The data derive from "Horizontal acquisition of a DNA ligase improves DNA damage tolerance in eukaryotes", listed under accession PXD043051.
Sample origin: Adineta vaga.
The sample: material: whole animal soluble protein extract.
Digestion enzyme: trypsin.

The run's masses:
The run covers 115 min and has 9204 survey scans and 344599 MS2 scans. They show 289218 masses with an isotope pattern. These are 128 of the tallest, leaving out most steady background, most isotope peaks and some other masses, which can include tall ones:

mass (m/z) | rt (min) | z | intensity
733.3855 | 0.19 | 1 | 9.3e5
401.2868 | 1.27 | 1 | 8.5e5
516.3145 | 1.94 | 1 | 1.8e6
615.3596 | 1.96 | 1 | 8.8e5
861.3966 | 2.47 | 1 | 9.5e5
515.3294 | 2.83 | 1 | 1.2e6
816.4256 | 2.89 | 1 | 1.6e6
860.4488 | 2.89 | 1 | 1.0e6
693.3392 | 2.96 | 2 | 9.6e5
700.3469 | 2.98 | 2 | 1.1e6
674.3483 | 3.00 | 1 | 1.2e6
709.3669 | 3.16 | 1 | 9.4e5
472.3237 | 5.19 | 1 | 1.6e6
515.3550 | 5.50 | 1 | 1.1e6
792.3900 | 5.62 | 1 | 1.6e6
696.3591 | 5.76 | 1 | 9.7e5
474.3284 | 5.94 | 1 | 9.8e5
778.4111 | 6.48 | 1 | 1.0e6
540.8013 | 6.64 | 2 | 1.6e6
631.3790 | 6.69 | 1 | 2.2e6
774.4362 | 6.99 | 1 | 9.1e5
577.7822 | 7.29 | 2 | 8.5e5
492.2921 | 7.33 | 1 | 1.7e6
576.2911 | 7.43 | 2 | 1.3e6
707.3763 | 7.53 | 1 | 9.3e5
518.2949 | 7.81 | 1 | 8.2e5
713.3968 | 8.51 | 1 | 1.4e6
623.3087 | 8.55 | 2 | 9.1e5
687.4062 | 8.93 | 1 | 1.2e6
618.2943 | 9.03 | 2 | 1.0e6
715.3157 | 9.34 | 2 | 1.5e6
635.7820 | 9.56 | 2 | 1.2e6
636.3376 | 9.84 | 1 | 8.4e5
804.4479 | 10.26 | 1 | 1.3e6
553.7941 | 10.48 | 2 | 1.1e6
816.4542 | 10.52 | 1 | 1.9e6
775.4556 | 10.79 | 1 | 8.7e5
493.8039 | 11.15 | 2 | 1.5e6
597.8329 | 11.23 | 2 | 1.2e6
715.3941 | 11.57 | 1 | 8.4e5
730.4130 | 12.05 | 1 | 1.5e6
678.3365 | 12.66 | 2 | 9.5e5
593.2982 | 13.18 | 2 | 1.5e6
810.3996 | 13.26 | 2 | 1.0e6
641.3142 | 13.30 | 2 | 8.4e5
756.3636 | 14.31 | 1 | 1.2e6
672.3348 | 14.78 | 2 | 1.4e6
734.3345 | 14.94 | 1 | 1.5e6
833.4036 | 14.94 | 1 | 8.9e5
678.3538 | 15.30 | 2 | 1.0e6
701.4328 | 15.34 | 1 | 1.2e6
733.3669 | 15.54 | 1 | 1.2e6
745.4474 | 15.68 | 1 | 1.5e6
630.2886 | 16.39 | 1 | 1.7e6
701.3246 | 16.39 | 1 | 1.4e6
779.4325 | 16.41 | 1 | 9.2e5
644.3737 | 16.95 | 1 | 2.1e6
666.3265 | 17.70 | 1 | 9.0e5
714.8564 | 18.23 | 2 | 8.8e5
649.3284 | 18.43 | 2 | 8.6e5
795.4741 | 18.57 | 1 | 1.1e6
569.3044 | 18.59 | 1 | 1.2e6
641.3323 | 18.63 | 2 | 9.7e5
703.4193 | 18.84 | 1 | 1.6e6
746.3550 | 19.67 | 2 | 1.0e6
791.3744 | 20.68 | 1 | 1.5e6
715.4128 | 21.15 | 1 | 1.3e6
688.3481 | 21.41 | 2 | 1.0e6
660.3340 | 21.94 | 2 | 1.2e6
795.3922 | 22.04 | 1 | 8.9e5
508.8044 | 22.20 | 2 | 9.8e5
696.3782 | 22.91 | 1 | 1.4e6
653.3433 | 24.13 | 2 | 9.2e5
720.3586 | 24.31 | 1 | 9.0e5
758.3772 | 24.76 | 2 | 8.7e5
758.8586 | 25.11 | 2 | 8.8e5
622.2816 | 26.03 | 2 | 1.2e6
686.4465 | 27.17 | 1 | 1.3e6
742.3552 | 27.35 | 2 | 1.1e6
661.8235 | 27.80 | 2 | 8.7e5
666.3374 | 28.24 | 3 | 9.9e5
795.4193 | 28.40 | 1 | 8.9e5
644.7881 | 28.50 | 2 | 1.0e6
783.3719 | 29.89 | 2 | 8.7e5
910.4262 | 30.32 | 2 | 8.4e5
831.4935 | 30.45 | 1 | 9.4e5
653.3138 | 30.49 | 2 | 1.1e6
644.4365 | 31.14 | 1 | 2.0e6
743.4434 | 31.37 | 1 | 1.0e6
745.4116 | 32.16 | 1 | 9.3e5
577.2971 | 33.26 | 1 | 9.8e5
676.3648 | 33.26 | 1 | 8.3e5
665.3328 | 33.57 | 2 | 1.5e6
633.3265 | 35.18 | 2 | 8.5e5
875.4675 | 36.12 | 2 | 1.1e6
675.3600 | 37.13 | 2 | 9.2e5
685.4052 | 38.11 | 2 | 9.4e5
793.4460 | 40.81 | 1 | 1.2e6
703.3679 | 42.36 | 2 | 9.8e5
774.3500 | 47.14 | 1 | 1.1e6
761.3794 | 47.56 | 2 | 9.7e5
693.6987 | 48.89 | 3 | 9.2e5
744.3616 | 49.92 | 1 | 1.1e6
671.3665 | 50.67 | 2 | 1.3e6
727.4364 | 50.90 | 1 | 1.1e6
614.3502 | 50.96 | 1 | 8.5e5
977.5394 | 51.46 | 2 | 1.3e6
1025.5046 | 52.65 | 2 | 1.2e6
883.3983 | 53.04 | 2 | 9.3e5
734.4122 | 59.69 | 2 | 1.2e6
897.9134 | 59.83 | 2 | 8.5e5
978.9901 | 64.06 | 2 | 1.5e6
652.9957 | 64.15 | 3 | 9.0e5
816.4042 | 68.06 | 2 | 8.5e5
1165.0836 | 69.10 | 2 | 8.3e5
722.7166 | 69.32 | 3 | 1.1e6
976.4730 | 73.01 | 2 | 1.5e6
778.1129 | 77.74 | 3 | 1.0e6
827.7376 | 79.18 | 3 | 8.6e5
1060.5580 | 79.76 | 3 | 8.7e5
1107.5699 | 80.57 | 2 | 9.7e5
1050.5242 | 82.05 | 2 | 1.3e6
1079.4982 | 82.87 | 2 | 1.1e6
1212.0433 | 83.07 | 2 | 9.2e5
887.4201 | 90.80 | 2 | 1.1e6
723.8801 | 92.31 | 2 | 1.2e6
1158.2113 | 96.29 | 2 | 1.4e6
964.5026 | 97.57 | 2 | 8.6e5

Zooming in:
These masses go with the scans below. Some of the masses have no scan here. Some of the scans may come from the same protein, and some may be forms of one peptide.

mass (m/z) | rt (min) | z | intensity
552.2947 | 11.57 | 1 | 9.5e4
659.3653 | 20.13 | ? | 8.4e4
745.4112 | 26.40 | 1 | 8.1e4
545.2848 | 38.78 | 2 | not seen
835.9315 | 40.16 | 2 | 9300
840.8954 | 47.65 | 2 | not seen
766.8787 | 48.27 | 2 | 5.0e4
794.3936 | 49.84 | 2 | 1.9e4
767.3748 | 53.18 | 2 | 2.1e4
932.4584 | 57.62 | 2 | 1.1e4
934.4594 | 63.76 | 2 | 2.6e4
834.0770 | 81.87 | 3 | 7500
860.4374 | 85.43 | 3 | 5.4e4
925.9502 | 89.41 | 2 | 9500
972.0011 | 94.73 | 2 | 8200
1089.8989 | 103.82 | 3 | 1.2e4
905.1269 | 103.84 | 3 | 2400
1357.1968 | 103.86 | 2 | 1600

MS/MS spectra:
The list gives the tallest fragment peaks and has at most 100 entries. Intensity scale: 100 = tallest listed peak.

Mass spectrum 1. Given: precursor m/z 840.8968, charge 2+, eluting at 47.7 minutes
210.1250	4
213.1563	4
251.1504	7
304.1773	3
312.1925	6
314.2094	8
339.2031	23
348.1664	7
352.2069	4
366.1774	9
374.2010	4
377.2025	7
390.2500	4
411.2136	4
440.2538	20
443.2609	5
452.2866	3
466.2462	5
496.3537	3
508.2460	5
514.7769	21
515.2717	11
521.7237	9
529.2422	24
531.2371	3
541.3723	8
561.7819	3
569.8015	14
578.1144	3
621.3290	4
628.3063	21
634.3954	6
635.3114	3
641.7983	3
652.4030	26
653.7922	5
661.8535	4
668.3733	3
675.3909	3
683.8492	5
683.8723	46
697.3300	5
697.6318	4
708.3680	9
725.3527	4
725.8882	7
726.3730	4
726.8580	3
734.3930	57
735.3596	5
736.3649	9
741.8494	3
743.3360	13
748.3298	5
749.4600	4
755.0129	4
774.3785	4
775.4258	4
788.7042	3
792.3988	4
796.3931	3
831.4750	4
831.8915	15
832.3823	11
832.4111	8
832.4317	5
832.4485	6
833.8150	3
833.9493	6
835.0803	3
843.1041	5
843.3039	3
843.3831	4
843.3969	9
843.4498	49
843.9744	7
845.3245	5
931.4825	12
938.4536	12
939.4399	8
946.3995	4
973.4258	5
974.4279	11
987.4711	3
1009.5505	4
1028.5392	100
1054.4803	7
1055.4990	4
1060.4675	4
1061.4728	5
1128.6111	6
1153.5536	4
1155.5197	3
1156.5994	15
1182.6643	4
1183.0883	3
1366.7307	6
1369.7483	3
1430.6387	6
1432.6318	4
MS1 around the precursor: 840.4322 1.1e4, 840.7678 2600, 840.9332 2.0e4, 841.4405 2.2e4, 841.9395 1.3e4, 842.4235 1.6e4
Putative peptide: HLDYVDTESIMTEK 99%
From: Importin N-terminal domain-containing protein (EDS130_LOCUS15797, A0A814I6W0, Adineta ricciae)
Interpreted peaks: 377.2025 is y3, 508.2460 is y4, 621.3290 is y5, 708.3680 is y6, 938.4536 is y8, 1430.6387 is y12, 251.1504 is b2, 366.1774 is b3, 529.2422 is b4, 628.3063 is b5, 743.3360 is b6, 973.4258 is b8, 1060.4675 is b9, 348.1664 is b3-18, 521.7237 is b9-18^2+, 1155.5197 is b10-18, 831.8915 is precursor-18^2+, 832.3823 is precursor-17^2+

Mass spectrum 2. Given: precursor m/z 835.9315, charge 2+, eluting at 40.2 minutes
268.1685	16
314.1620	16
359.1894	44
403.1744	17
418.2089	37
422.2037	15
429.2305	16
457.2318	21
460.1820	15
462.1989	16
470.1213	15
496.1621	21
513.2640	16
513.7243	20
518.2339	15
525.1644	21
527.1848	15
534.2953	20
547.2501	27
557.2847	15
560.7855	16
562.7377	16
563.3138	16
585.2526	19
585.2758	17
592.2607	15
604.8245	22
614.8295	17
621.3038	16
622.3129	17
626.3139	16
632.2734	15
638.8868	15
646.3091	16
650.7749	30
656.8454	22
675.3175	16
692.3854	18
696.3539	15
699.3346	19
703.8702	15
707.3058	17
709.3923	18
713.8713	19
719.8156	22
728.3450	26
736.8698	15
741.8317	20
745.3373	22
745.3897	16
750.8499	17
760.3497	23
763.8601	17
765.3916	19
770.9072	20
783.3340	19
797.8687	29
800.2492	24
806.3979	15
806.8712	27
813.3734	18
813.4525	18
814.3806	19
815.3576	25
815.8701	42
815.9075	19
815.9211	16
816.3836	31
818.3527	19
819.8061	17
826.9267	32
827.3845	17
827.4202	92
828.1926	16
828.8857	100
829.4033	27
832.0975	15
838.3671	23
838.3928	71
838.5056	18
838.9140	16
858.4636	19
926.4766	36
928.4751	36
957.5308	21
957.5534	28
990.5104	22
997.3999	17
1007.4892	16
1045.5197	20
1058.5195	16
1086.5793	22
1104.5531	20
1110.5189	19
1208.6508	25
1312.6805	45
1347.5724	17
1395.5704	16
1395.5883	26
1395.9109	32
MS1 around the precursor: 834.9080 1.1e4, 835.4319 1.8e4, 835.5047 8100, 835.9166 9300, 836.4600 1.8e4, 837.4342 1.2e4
Putative peptide: MARPEEVLVVENER 99%
From: Importin N-terminal domain-containing protein (EDS130_LOCUS15797, A0A814I6W0, Adineta ricciae)
Interpreted peaks: 418.2089 is y3, 547.2501 is y4, 646.3091 is y5, 745.3897 is y6, 858.4636 is y7, 957.5308 is y8, 1086.5793 is y9, 1312.6805 is y11, 656.8454 is y11^2+, 359.1894 is b3, 585.2758 is b5, 926.4766 is b8, 728.3450 is y6-17, 557.2847 is a5, 826.9267 is precursor-18^2+, 827.4202 is precursor-17^2+

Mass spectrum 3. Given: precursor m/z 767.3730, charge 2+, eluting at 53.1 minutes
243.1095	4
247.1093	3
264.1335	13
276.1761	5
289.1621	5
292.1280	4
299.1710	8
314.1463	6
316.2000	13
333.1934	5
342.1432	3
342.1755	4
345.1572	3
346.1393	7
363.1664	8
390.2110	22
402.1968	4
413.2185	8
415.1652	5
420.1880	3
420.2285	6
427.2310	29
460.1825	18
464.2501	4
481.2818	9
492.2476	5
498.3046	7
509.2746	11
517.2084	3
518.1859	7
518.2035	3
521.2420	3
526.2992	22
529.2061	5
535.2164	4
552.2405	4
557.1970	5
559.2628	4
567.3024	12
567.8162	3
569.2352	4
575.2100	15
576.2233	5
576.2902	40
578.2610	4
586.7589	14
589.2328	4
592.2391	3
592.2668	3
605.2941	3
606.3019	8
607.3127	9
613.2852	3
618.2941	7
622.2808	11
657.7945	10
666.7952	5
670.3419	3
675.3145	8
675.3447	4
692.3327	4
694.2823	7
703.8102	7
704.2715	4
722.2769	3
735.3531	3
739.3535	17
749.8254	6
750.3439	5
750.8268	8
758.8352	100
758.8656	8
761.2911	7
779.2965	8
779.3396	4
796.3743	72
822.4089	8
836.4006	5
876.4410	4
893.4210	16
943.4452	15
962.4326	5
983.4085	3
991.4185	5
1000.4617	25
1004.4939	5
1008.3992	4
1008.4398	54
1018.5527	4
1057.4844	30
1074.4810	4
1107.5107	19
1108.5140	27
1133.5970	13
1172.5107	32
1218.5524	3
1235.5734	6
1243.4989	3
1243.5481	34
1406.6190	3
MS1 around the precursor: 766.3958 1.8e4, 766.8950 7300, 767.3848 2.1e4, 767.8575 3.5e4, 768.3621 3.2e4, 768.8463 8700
Putative peptide: LANQVN(deam)GTEWSWK 99%
From: Importin N-terminal domain-containing protein (EDS130_LOCUS15797, A0A814I6W0, Adineta ricciae)
Interpreted peaks: 333.1934 is y2, 420.2285 is y3, 606.3019 is y4, 735.3531 is y5, 836.4006 is y6, 893.4210 is y7, 1008.4398 is y8, 1107.5107 is y9, 1235.5734 is y10, 618.2941 is y10^2+, 675.3145 is y11^2+, 299.1710 is b3, 427.2310 is b4, 526.2992 is b5, 991.4185 is y8-17, 1218.5524 is y10-17, 666.7952 is y11-17^2+, 509.2746 is b5-17, 498.3046 is a5, 758.8656 is precursor-17^2+, 314.1463 is int ANQ, 342.1755 is int NQV, 413.2185 is int ANQV

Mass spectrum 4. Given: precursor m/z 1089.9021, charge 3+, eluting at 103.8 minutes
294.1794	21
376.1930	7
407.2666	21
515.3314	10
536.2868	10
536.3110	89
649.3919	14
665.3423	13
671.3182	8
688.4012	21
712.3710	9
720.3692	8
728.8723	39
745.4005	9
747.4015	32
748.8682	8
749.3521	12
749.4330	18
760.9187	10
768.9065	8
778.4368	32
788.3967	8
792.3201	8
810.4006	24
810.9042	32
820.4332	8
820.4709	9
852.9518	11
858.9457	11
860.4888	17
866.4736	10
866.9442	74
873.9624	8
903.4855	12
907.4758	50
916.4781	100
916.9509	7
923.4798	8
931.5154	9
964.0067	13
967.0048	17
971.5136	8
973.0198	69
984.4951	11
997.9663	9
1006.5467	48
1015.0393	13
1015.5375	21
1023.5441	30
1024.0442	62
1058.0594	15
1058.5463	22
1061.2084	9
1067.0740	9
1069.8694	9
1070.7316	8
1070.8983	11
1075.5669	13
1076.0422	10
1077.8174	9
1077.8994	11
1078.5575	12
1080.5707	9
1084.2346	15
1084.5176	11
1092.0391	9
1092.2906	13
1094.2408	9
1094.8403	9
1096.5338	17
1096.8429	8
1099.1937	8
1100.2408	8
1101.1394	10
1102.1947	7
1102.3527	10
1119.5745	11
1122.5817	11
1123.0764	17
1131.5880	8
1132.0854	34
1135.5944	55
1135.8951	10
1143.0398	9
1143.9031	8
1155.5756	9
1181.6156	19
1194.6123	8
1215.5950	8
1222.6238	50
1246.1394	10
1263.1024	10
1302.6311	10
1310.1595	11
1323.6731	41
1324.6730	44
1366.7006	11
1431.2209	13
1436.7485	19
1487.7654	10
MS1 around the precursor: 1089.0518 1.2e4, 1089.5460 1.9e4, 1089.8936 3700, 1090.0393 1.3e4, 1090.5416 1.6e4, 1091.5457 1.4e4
Putative peptide: TPDLKDTLMEALQYLVLTSEVEEIEIFK 90%; PTDLKDTLMEALQYLVLTSEVEEIEIFK 10%
From: Importin N-terminal domain-containing protein (EDS130_LOCUS15797, A0A814I6W0, Adineta ricciae)
Interpreted peaks, taking the likeliest candidate: 294.1794 is y2, 407.2666 is y3, 536.3110 is y4, 649.3919 is y5, 778.4368 is y6, 907.4758 is y7, 1006.5467 is y8, 1135.5944 is y9, 1222.6238 is y10, 1323.6731 is y11, 1436.7485 is y12, 1215.5950 is b11, 728.8723 is b13^2+, 810.4006 is b14^2+, 866.9442 is b15^2+, 916.4781 is b16^2+, 973.0198 is b17^2+, 1023.5441 is b18^2+, 1067.0740 is b19^2+, 1131.5880 is b20^2+, 1310.1595 is b23^2+, 1366.7006 is b24^2+, 1431.2209 is b25^2+, 1487.7654 is b26^2+, 964.0067 is b17-18^2+, 1015.0393 is b18-17^2+, 1058.0594 is b19-18^2+, 1058.5463 is b19-17^2+, 1122.5817 is b20-18^2+, 1123.0764 is b20-17^2+, 1084.2346 is precursor-17^3+, 810.9042 is b14^2+ isotope, 1015.5375 is b18-17^2+ isotope, 1024.0442 is b18^2+ isotope, 1324.6730 is y11 isotope

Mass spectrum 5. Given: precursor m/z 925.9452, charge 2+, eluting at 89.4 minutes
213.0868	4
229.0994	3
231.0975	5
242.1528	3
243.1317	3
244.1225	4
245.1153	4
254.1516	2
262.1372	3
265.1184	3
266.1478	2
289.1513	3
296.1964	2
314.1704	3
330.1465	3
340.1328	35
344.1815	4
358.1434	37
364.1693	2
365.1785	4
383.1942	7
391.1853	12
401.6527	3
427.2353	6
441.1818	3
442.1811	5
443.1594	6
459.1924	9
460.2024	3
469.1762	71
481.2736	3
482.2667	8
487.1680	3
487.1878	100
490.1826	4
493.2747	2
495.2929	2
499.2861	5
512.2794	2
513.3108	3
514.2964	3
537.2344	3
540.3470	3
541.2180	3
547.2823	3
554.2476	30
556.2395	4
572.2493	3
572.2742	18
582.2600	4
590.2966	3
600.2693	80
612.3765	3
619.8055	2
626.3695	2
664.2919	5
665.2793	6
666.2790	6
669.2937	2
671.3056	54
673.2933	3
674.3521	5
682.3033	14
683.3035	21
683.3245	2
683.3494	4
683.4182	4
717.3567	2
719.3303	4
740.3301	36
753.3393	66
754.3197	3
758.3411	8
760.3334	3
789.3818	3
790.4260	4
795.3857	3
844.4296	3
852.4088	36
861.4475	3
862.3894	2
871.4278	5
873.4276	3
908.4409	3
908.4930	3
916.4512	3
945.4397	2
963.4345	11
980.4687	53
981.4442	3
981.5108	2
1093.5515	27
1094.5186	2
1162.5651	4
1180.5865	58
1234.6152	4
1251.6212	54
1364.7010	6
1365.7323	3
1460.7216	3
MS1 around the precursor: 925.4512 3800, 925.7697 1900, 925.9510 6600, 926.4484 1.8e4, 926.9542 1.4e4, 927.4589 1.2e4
Putative peptide: C(pyrocam)LTEIASIQVAQYEDK 70%
From: Importin N-terminal domain-containing protein (EDS130_LOCUS15797, A0A814I6W0, Adineta ricciae), if the peptide is right
Interpreted peaks: 262.1372 is y2, 391.1853 is y3, 554.2476 is y4, 682.3033 is y5, 753.3393 is y6, 852.4088 is y7, 980.4687 is y8, 1093.5515 is y9, 547.2823 is y9^2+, 1180.5865 is y10, 1251.6212 is y11, 1364.7010 is y12, 358.1434 is b3, 487.1878 is b4, 600.2693 is b5, 671.3056 is b6, 758.3411 is b7, 871.4278 is b8, 1460.7216 is b13, 245.1153 is y2-17, 664.2919 is y5-18, 665.2793 is y5-17, 963.4345 is y8-17, 1162.5651 is y10-18, 1234.6152 is y11-17, 674.3521 is y12-17^2+, 789.3818 is y14-17^2+, 340.1328 is b3-18, 469.1762 is b4-18, 582.2600 is b5-18, 740.3301 is b7-18, 229.0994 is a2, 330.1465 is a3, 459.1924 is a4, 572.2742 is a5, 213.0868 is int TE-18, 231.0975 is int TE, 243.1317 is int EI, 314.1704 is int EIA, 344.1815 is int LTE

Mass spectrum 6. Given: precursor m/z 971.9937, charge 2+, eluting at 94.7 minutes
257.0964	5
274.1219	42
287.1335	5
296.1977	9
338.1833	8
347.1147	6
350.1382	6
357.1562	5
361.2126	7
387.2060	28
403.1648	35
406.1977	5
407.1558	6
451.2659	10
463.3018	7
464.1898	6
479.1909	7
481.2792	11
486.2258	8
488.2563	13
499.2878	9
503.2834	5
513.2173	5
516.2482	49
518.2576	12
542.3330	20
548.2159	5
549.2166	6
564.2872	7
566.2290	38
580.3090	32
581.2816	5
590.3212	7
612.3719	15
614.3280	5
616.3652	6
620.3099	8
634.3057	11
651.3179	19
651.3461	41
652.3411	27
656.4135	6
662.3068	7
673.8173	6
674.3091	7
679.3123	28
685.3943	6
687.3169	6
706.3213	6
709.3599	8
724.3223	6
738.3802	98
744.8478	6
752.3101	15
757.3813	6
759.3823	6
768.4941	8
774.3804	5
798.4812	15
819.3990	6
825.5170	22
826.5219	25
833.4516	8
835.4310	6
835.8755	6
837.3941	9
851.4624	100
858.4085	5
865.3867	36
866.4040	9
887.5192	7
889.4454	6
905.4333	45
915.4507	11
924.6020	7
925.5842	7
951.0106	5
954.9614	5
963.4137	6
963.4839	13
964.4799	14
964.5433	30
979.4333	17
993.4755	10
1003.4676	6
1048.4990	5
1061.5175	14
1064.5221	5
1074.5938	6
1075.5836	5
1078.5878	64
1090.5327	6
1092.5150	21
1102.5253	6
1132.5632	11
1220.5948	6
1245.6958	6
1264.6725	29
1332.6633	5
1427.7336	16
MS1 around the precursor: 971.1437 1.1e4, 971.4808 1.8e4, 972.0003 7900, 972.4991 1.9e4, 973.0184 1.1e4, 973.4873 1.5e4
Putative peptide: IC(cam)LEYWNILSAELYR 99%
From: Importin N-terminal domain-containing protein (EDS130_LOCUS15797, A0A814I6W0, Adineta ricciae)
Interpreted peaks: 338.1833 is y2, 451.2659 is y3, 580.3090 is y4, 651.3461 is y5, 738.3802 is y6, 851.4624 is y7, 964.5433 is y8, 1078.5878 is y9, 1264.6725 is y10, 1427.7336 is y11, 835.4310 is y13^2+, 915.4507 is y14^2+, 274.1219 is b2, 387.2060 is b3, 516.2482 is b4, 679.3123 is b5, 865.3867 is b6, 979.4333 is b7, 1092.5150 is b8, 833.4516 is y7-18, 488.2563 is a4, 651.3179 is a5, 837.3941 is a6, 1064.5221 is a8, 963.4839 is precursor-17^2+, 403.1648 is int C(cam)LE, 406.1977 is int LEY, 464.1898 is int YWN, 479.1909 is int EYW, 566.2290 is int C(cam)LEY
Probably co-isolated: GLYHGVDNFVNEASFM(ox)GMVGLLPGLAGK/3 at m/z 970.48, with 542.3330 is y6, 768.4941 is y8, 825.5170 is y9, 1003.4676 is b9, 1102.5253 is b10

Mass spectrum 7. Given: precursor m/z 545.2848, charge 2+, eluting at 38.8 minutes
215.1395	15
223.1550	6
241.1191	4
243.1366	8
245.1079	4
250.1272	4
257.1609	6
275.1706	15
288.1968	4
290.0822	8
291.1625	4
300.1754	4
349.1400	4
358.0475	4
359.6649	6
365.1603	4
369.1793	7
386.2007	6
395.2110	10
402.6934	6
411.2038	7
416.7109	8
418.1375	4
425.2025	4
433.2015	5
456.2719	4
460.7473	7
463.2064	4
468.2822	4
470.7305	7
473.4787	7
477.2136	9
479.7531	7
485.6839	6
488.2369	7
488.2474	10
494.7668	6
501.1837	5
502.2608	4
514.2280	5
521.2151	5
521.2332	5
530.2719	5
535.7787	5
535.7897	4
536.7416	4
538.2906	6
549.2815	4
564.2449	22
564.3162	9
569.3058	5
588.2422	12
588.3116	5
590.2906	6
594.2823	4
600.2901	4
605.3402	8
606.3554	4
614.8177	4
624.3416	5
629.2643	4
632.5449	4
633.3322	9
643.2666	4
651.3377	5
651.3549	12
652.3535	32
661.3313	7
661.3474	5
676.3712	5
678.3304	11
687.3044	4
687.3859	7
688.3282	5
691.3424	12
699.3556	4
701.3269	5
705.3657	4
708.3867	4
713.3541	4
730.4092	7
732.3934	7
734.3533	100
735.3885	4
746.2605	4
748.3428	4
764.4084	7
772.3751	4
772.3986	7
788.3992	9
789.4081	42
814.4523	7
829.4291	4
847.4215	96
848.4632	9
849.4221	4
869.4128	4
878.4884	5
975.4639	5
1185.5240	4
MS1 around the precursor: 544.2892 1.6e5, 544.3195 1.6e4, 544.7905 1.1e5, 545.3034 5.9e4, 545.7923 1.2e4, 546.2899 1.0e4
Putative peptide: ELLGLC(cam)EQK 90%
From: Importin N-terminal domain-containing protein (EDS130_LOCUS15797, A0A814I6W0, Adineta ricciae)
Interpreted peaks: 275.1706 is y2, 564.2449 is y4, 734.3533 is y6, 847.4215 is y7, 243.1366 is b2, 257.1609 is y2-18, 386.2007 is y3-18, 829.4291 is y7-18, 215.1395 is a2, 418.1375 is int C(cam)EQ

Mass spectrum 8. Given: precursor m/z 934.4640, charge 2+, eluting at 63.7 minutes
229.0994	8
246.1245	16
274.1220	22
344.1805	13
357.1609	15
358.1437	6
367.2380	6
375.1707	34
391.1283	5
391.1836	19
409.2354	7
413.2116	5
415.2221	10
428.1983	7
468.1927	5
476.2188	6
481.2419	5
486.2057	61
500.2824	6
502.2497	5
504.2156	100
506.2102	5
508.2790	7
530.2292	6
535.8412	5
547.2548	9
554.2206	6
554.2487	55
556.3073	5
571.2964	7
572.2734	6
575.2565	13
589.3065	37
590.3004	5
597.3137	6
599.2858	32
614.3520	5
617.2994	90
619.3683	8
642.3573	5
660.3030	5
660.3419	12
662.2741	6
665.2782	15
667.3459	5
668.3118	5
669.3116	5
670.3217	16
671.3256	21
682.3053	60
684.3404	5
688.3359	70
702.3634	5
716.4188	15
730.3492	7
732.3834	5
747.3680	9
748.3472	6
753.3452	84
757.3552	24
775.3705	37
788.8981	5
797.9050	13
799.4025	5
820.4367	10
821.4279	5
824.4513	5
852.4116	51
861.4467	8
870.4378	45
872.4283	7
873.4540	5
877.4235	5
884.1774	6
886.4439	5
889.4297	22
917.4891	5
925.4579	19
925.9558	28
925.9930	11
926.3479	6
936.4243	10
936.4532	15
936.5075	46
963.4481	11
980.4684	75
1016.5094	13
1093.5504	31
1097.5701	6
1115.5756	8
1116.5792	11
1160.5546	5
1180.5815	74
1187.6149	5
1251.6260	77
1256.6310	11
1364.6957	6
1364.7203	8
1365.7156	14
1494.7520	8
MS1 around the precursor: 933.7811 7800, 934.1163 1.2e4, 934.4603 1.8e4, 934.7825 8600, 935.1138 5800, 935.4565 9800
Putative peptide: C(cam)LTEIASIQVAQYEDK 99%
From: Importin N-terminal domain-containing protein (EDS130_LOCUS15797, A0A814I6W0, Adineta ricciae)
Interpreted peaks: 391.1836 is y3, 554.2487 is y4, 682.3053 is y5, 753.3452 is y6, 852.4116 is y7, 980.4684 is y8, 1093.5504 is y9, 1180.5815 is y10, 1251.6260 is y11, 1364.6957 is y12, 747.3680 is y13^2+, 797.9050 is y14^2+, 274.1220 is b2, 375.1707 is b3, 504.2156 is b4, 617.2994 is b5, 688.3359 is b6, 775.3705 is b7, 1016.5094 is b9, 1115.5756 is b10, 665.2782 is y5-17, 963.4481 is y8-17, 788.8981 is y14-18^2+, 357.1609 is b3-18, 486.2057 is b4-18, 599.2858 is b5-18, 670.3217 is b6-18, 757.3552 is b7-18, 870.4378 is b8-18, 1097.5701 is b10-18, 246.1245 is a2, 476.2188 is a4, 589.3065 is a5, 660.3419 is a6, 925.4579 is precursor-18^2+, 925.9558 is precursor-17^2+, 344.1805 is int LTE, 415.2221 is int TEIA, 1116.5792 is b10 isotope

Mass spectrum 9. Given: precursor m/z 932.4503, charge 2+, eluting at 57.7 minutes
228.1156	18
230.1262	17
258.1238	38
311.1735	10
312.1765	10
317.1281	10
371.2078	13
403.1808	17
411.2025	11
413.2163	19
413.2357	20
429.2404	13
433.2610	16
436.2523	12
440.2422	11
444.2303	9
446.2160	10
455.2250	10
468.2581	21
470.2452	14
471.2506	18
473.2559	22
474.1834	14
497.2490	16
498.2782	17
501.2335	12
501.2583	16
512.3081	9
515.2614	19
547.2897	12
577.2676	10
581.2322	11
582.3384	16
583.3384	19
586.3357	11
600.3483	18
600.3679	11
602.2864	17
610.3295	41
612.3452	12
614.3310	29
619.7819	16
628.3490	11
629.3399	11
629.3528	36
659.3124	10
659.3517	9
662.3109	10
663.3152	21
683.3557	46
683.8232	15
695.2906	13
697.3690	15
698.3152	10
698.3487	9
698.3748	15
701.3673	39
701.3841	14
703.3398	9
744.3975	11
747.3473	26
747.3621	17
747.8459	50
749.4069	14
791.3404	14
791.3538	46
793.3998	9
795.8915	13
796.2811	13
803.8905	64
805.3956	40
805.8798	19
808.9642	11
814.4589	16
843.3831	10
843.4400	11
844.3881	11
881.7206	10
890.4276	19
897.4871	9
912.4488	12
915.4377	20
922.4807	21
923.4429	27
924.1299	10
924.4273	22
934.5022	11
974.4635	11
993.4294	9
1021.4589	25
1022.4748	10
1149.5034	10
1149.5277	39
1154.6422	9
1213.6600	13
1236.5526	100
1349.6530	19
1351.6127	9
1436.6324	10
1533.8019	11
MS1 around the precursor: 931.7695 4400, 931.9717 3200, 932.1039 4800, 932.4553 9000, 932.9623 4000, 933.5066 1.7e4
Putative peptide: WAIGSISGAMVEDDEKR 99%
From: Importin N-terminal domain-containing protein (EDS130_LOCUS15797, A0A814I6W0, Adineta ricciae)
Interpreted peaks: 547.2897 is y4, 662.3109 is y5, 791.3538 is y6, 890.4276 is y7, 1021.4589 is y8, 1149.5277 is y10, 1236.5526 is y11, 1349.6530 is y12, 747.3473 is y14^2+, 803.8905 is y15^2+, 258.1238 is b2, 371.2078 is b3, 515.2614 is b5, 628.3490 is b6, 843.4400 is b9, 974.4635 is b10, 497.2490 is b5-18, 610.3295 is b6-18, 697.3690 is b7-18, 230.1262 is a2, 600.3483 is a6, 923.4429 is precursor-18^2+

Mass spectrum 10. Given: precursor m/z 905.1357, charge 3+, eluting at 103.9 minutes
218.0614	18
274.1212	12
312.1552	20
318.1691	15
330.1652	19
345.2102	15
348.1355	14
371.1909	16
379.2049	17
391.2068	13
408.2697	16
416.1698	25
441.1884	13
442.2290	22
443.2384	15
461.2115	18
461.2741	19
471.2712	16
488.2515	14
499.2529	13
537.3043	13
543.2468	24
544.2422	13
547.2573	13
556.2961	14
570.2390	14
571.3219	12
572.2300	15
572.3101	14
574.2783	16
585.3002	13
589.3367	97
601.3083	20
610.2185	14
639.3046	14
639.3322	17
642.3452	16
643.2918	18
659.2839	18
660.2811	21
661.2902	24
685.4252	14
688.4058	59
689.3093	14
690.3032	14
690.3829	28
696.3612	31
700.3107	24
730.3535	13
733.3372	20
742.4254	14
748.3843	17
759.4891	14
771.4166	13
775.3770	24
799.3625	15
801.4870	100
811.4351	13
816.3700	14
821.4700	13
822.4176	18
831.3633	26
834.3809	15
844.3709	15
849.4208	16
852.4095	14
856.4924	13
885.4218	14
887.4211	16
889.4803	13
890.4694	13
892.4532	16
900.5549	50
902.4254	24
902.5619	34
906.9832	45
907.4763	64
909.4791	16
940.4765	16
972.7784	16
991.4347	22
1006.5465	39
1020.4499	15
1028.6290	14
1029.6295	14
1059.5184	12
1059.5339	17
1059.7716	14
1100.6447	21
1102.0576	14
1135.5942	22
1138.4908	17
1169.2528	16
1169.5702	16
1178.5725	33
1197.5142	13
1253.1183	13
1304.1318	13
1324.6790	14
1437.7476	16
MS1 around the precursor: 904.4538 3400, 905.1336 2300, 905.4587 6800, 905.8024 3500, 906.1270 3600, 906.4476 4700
Compared with scan 4, the neutral mass is about 554.30 Da lighter. Shared peaks include that scan's y7, y8 and y9. Shifted by that mass: that scan's b11 to 661.2902 (b6 here).
Putative peptide: DTLMEALQYLVLTSEVEEIEIFK 90%
From: Importin N-terminal domain-containing protein (EDS130_LOCUS15797, A0A814I6W0, Adineta ricciae)
Interpreted peaks: 907.4763 is y7, 1006.5465 is y8, 1135.5942 is y9, 330.1652 is b3, 461.2115 is b4, 661.2902 is b6, 902.4254 is b8, 1178.5725 is b10, 889.4803 is y7-18, 312.1552 is b3-18, 572.2300 is b5-18

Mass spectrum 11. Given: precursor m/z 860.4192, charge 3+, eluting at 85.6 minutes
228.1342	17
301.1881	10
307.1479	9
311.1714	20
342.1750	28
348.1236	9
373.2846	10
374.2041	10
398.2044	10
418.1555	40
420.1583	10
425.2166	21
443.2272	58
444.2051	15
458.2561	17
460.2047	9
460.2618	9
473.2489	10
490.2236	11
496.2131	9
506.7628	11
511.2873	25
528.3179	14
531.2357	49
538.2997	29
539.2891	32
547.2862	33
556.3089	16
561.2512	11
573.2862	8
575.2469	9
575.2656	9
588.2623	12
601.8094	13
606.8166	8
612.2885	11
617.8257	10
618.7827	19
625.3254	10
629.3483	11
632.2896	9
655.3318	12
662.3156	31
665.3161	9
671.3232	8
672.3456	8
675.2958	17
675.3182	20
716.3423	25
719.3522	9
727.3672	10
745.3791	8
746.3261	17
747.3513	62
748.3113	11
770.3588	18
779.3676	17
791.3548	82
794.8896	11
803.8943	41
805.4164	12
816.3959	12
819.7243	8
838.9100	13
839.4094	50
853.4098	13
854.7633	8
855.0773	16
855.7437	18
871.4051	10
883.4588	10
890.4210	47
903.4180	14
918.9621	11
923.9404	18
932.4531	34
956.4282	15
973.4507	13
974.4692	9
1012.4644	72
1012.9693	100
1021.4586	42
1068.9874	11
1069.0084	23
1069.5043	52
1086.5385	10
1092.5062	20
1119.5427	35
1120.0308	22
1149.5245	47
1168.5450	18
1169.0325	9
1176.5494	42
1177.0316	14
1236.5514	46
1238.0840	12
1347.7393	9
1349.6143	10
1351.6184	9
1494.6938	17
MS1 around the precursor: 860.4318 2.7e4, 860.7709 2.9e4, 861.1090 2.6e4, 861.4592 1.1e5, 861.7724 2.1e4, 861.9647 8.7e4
Against scan 9, this peptide measures about 715.35 Da heavier. Recurring here: that scan's y5, y6, y7, y8, y10, y11, y14^2+ and y15^2+. Moved by the same mass: that scan's b3 to 1086.5385 (b9 here).
Putative peptide: NLNTLC(cam)WAIGSISGAMVEDDEKR 99%
From: Importin N-terminal domain-containing protein (EDS130_LOCUS15797, A0A814I6W0, Adineta ricciae)
Interpreted peaks: 547.2862 is y4, 662.3156 is y5, 791.3548 is y6, 890.4210 is y7, 1021.4586 is y8, 1092.5062 is y9, 1149.5245 is y10, 575.2656 is y10^2+, 1236.5514 is y11, 618.7827 is y11^2+, 675.3182 is y12^2+, 747.3513 is y14^2+, 803.8943 is y15^2+, 839.4094 is y16^2+, 932.4531 is y17^2+, 1012.4644 is y18^2+, 1069.0084 is y19^2+, 1119.5427 is y20^2+, 1176.5494 is y21^2+, 228.1342 is b2, 342.1750 is b3, 443.2272 is b4, 556.3089 is b5, 716.3423 is b6, 973.4507 is b8, 1086.5385 is b9, 794.8896 is y15-18^2+, 923.9404 is y17-17^2+, 425.2166 is b4-18, 538.2997 is b5-18, 539.2891 is b5-17, 956.4282 is b8-17, 1069.5043 is b9-17, 528.3179 is a5, 418.1555 is int C(cam)WA, 460.2047 is int LC(cam)W, 531.2357 is int LC(cam)WA, 561.2512 is int TLC(cam)W, 1012.9693 is y18^2+ isotope

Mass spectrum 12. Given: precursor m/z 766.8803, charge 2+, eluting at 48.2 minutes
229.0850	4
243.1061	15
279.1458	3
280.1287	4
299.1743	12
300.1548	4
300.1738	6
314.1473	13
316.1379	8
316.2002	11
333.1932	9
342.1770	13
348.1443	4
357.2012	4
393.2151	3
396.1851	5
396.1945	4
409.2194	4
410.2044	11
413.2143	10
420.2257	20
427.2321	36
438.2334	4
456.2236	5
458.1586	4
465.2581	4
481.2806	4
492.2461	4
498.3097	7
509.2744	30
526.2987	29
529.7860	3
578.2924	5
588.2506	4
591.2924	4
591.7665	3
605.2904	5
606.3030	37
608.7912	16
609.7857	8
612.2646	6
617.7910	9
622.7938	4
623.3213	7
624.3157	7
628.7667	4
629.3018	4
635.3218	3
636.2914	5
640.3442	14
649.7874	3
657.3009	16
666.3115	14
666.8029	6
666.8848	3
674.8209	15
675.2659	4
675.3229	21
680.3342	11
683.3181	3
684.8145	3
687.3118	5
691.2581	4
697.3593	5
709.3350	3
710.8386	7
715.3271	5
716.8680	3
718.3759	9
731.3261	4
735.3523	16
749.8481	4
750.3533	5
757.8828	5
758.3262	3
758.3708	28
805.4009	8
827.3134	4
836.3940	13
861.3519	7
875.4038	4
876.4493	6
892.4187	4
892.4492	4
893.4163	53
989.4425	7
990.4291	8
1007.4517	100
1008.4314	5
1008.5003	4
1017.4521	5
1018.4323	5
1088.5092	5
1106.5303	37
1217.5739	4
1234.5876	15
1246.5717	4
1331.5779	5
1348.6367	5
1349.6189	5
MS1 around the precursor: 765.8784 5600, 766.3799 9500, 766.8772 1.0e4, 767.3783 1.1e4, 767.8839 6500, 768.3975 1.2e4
Compared with scan 3, the neutral mass is about 0.99 Da lighter. The peaks in common include that scan's b4, b5, y2, y3, y4, y5, y6 and y7. Shifted by that mass, divided by the ion's charge: scan 3's y8 to 1007.4517, y9 to 1106.5303, y10 to 1234.5876, y10^2+ to 617.7910, y11^2+ to 674.8209.
Putative peptide: LANQVNGTEWSWK 99%
From: Importin N-terminal domain-containing protein (EDS130_LOCUS15797, A0A814I6W0, Adineta ricciae)
Interpreted peaks: 333.1932 is y2, 420.2257 is y3, 606.3030 is y4, 735.3523 is y5, 836.3940 is y6, 893.4163 is y7, 1007.4517 is y8, 1106.5303 is y9, 1234.5876 is y10, 617.7910 is y10^2+, 1348.6367 is y11, 674.8209 is y11^2+, 299.1743 is b3, 427.2321 is b4, 526.2987 is b5, 640.3442 is b6, 697.3593 is b7, 875.4038 is y7-18, 989.4425 is y8-18, 990.4291 is y8-17, 1088.5092 is y9-18, 1217.5739 is y10-17, 608.7912 is y10-18^2+, 666.3115 is y11-17^2+, 409.2194 is b4-18, 410.2044 is b4-17, 509.2744 is b5-17, 623.3213 is b6-17, 680.3342 is b7-17, 757.8828 is precursor-18^2+, 758.3708 is precursor-17^2+, 314.1473 is int ANQ, 342.1770 is int NQV, 413.2143 is int ANQV, 456.2236 is int NQVN, 675.3229 is y11^2+ isotope

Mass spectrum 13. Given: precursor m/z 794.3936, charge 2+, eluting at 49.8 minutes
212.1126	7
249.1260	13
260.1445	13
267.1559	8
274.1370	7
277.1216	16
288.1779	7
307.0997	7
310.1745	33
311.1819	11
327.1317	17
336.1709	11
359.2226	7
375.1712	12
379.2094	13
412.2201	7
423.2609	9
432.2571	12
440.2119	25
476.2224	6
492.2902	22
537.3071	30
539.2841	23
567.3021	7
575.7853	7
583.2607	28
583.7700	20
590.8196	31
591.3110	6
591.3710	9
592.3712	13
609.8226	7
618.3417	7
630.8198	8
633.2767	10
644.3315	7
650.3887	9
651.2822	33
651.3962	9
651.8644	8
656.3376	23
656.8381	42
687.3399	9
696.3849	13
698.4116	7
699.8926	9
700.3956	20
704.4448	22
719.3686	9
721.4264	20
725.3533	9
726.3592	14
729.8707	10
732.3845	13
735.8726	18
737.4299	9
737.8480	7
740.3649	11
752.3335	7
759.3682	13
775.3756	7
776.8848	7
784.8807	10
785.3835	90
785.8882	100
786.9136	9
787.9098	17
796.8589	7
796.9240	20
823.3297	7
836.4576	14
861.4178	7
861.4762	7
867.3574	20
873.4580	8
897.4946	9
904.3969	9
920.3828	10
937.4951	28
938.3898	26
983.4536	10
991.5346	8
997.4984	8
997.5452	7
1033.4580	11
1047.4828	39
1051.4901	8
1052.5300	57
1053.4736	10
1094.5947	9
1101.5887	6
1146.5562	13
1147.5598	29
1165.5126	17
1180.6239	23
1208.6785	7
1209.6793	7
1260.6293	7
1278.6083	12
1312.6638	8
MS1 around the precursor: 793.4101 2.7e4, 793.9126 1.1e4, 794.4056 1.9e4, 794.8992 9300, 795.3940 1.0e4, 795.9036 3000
Putative peptide: EFMKDTDAINLYK 99%
From: Importin N-terminal domain-containing protein (EDS130_LOCUS15797, A0A814I6W0, Adineta ricciae)
Interpreted peaks: 310.1745 is y2, 423.2609 is y3, 537.3071 is y4, 650.3887 is y5, 721.4264 is y6, 836.4576 is y7, 937.4951 is y8, 1052.5300 is y9, 1180.6239 is y10, 590.8196 is y10^2+, 656.3376 is y11^2+, 729.8707 is y12^2+, 277.1216 is b2, 651.2822 is b5, 752.3335 is b6, 867.3574 is b7, 938.3898 is b8, 1051.4901 is b9, 1165.5126 is b10, 583.2607 is b10^2+, 1278.6083 is b11, 633.2767 is b5-18, 920.3828 is b8-18, 1033.4580 is b9-18, 249.1260 is a2, 785.3835 is precursor-18^2+, 785.8882 is precursor-17^2+, 260.1445 is int MK, 375.1712 is int MKD, 476.2224 is int MKDT

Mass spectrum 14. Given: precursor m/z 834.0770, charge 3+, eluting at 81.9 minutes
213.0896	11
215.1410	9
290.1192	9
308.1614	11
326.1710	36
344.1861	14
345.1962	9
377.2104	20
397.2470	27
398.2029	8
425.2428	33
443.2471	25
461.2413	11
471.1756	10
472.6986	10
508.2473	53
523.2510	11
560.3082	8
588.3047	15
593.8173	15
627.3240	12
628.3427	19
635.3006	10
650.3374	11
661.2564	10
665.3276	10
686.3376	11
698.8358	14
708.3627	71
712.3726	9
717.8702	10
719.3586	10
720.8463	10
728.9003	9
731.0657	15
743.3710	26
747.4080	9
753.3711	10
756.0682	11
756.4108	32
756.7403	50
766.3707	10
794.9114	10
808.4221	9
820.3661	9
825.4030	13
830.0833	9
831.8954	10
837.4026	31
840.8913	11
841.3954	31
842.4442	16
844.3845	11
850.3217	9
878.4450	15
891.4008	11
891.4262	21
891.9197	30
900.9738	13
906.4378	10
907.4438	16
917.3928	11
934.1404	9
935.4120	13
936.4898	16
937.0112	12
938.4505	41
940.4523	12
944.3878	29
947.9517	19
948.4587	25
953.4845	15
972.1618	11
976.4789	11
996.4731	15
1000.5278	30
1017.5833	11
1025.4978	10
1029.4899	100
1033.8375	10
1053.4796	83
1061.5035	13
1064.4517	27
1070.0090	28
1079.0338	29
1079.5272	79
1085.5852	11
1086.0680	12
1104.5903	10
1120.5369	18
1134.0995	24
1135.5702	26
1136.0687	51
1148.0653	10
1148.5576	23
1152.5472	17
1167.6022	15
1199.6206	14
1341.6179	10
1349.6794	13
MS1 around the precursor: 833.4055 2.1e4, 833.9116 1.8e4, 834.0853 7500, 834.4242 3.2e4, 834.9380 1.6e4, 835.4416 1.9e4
Against scan 1, this peptide measures about 819.43 Da heavier. The peaks in common include that scan's y3, y4, y6 and y8.
Putative peptide: ETLVYLTHLDYVDTESIMTEK 99%
From: Importin N-terminal domain-containing protein (EDS130_LOCUS15797, A0A814I6W0, Adineta ricciae)
Interpreted peaks: 377.2104 is y3, 508.2473 is y4, 708.3627 is y6, 837.4026 is y7, 938.4505 is y8, 1053.4796 is y9, 1152.5472 is y10, 840.8913 is y14^2+, 891.4262 is y15^2+, 947.9517 is y16^2+, 1029.4899 is y17^2+, 1079.0338 is y18^2+, 1135.5702 is y19^2+, 344.1861 is b3, 443.2471 is b4, 940.4523 is b16^2+, 820.3661 is y7-17, 831.8954 is y14-18^2+, 1070.0090 is y18-18^2+, 213.0896 is b2-18, 326.1710 is b3-18, 425.2428 is b4-18, 588.3047 is b5-18, 1167.6022 is b10-18, 948.4587 is y16^2+ isotope, 1136.0687 is y19^2+ isotope

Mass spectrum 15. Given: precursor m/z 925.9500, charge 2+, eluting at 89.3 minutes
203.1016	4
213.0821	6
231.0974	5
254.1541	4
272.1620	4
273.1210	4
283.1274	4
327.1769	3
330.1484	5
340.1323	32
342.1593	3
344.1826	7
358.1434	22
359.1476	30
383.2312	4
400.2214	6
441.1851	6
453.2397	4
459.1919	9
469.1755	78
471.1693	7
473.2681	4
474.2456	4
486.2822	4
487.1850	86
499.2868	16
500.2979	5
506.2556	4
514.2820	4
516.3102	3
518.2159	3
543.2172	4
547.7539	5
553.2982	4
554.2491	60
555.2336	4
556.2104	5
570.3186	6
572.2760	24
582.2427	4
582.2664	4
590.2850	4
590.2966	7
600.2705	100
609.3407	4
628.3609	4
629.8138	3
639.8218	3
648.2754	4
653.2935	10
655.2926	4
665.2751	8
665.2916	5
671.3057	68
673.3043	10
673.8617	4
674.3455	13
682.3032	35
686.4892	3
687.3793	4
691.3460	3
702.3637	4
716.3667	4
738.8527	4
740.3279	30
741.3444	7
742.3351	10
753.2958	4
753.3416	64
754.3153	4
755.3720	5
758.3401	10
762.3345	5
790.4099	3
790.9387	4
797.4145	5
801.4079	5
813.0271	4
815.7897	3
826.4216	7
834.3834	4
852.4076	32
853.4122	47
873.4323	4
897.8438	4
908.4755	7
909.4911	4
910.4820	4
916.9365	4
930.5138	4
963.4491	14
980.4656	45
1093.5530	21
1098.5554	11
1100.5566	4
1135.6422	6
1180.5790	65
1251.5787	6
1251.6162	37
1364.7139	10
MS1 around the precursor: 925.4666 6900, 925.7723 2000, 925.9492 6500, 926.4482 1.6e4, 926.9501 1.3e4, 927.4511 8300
Compared with scan 8, the neutral mass is about 17.03 Da lighter. The peaks in common include that scan's y5, y6, y7, y8, y9, y10, y11 and y12. Shifted by that mass: scan 8's b3 to 358.1434, b4 to 487.1850, b5 to 600.2705, b6 to 671.3057, b7 to 758.3401.
Putative peptide: C(pyrocam)LTEIASIQVAQYEDK 70%
From: Importin N-terminal domain-containing protein (EDS130_LOCUS15797, A0A814I6W0, Adineta ricciae), if the peptide is right
Interpreted peaks: 554.2491 is y4, 682.3032 is y5, 753.3416 is y6, 852.4076 is y7, 980.4656 is y8, 1093.5530 is y9, 1180.5790 is y10, 1251.6162 is y11, 1364.7139 is y12, 358.1434 is b3, 487.1850 is b4, 600.2705 is b5, 671.3057 is b6, 758.3401 is b7, 1098.5554 is b10, 665.2751 is y5-17, 963.4491 is y8-17, 674.3455 is y12-17^2+, 340.1323 is b3-18, 469.1755 is b4-18, 582.2664 is b5-18, 653.2935 is b6-18, 740.3279 is b7-18, 853.4122 is b8-18, 330.1484 is a3, 459.1919 is a4, 572.2760 is a5, 916.9365 is precursor-18^2+, 203.1016 is int TE-28, 231.0974 is int TE, 272.1620 is int IAS, 344.1826 is int LTE, 400.2214 is int ASIQ

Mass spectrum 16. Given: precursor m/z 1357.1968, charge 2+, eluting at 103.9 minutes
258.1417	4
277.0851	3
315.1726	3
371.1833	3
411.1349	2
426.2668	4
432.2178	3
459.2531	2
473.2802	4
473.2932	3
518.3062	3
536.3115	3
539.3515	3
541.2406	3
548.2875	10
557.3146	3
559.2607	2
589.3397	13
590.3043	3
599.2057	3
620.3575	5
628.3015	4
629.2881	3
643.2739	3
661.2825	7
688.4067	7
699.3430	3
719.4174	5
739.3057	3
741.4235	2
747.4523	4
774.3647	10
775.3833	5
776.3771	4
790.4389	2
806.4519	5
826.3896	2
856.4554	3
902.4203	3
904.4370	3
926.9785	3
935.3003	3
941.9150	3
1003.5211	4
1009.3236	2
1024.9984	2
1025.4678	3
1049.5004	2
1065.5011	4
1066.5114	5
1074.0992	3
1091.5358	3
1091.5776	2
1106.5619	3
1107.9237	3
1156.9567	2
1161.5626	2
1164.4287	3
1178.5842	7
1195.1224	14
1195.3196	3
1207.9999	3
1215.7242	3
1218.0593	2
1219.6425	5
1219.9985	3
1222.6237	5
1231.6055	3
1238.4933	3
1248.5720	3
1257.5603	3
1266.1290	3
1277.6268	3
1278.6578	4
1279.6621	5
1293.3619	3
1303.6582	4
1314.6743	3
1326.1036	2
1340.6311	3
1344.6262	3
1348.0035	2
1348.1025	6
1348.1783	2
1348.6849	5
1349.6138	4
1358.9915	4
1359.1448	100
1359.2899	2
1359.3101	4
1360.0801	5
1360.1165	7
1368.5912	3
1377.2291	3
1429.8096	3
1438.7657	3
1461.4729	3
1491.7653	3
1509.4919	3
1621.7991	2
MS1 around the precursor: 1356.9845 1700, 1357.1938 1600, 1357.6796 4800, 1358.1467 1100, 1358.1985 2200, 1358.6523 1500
The same neutral mass as scan 10, in a different charge state and at about the same time. Recurring here: scan 10's b6, b8 and b10.
Putative peptide: DTLMEALQYLVLTSEVEEIEIFK 90%
From: Importin N-terminal domain-containing protein (EDS130_LOCUS15797, A0A814I6W0, Adineta ricciae)
Interpreted peaks: 536.3115 is y4, 1222.6237 is y10, 661.2825 is b6, 774.3647 is b7, 902.4203 is b8, 1065.5011 is b9, 1178.5842 is b10, 1277.6268 is b11, 1491.7653 is b13, 518.3062 is y4-18, 643.2739 is b6-18, 1161.5626 is b10-17, 1348.1783 is precursor-18^2+, 1348.6849 is precursor-17^2+, 1066.5114 is b9 isotope

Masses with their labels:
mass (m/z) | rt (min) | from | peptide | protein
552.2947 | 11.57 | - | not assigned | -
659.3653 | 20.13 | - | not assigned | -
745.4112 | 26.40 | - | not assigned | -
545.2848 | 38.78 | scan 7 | ELLGLC(cam)EQK | Importin N-terminal domain-containing protein (A0A814I6W0)
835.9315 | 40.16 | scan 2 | MARPEEVLVVENER | Importin N-terminal domain-containing protein (A0A814I6W0)
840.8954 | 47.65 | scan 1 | HLDYVDTESIMTEK | Importin N-terminal domain-containing protein (A0A814I6W0)
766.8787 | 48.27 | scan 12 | LANQVNGTEWSWK | Importin N-terminal domain-containing protein (A0A814I6W0)
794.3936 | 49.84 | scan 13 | EFMKDTDAINLYK | Importin N-terminal domain-containing protein (A0A814I6W0)
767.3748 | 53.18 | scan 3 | LANQVN(deam)GTEWSWK | Importin N-terminal domain-containing protein (A0A814I6W0)
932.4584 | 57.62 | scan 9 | WAIGSISGAMVEDDEKR | Importin N-terminal domain-containing protein (A0A814I6W0)
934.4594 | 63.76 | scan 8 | C(cam)LTEIASIQVAQYEDK | Importin N-terminal domain-containing protein (A0A814I6W0)
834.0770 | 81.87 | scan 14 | ETLVYLTHLDYVDTESIMTEK | Importin N-terminal domain-containing protein (A0A814I6W0)
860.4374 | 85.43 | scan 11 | NLNTLC(cam)WAIGSISGAMVEDDEKR | Importin N-terminal domain-containing protein (A0A814I6W0)
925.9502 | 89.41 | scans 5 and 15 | C(pyrocam)LTEIASIQVAQYEDK (uncertain) | Importin N-terminal domain-containing protein (A0A814I6W0), if the peptide is right
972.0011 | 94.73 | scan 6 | IC(cam)LEYWNILSAELYR | Importin N-terminal domain-containing protein (A0A814I6W0)
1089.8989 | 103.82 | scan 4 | TPDLKDTLMEALQYLVLTSEVEEIEIFK | Importin N-terminal domain-containing protein (A0A814I6W0)
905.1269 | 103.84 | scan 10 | DTLMEALQYLVLTSEVEEIEIFK | Importin N-terminal domain-containing protein (A0A814I6W0)
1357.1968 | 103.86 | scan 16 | DTLMEALQYLVLTSEVEEIEIFK | Importin N-terminal domain-containing protein (A0A814I6W0)

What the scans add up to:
- Scans 1, 2, 3, 4, 6, 7, 8, 9, 10, 11, 12, 13, 14 and 16: 12 peptides of Importin N-terminal domain-containing protein (EDS130_LOCUS15797, A0A814I6W0, Adineta ricciae). These scans cover residues 263-278, 336-378, 420-433, 439-451, 455-511 and 519-527 of its 1111 residues. Scans 5 and 15 may belong here too.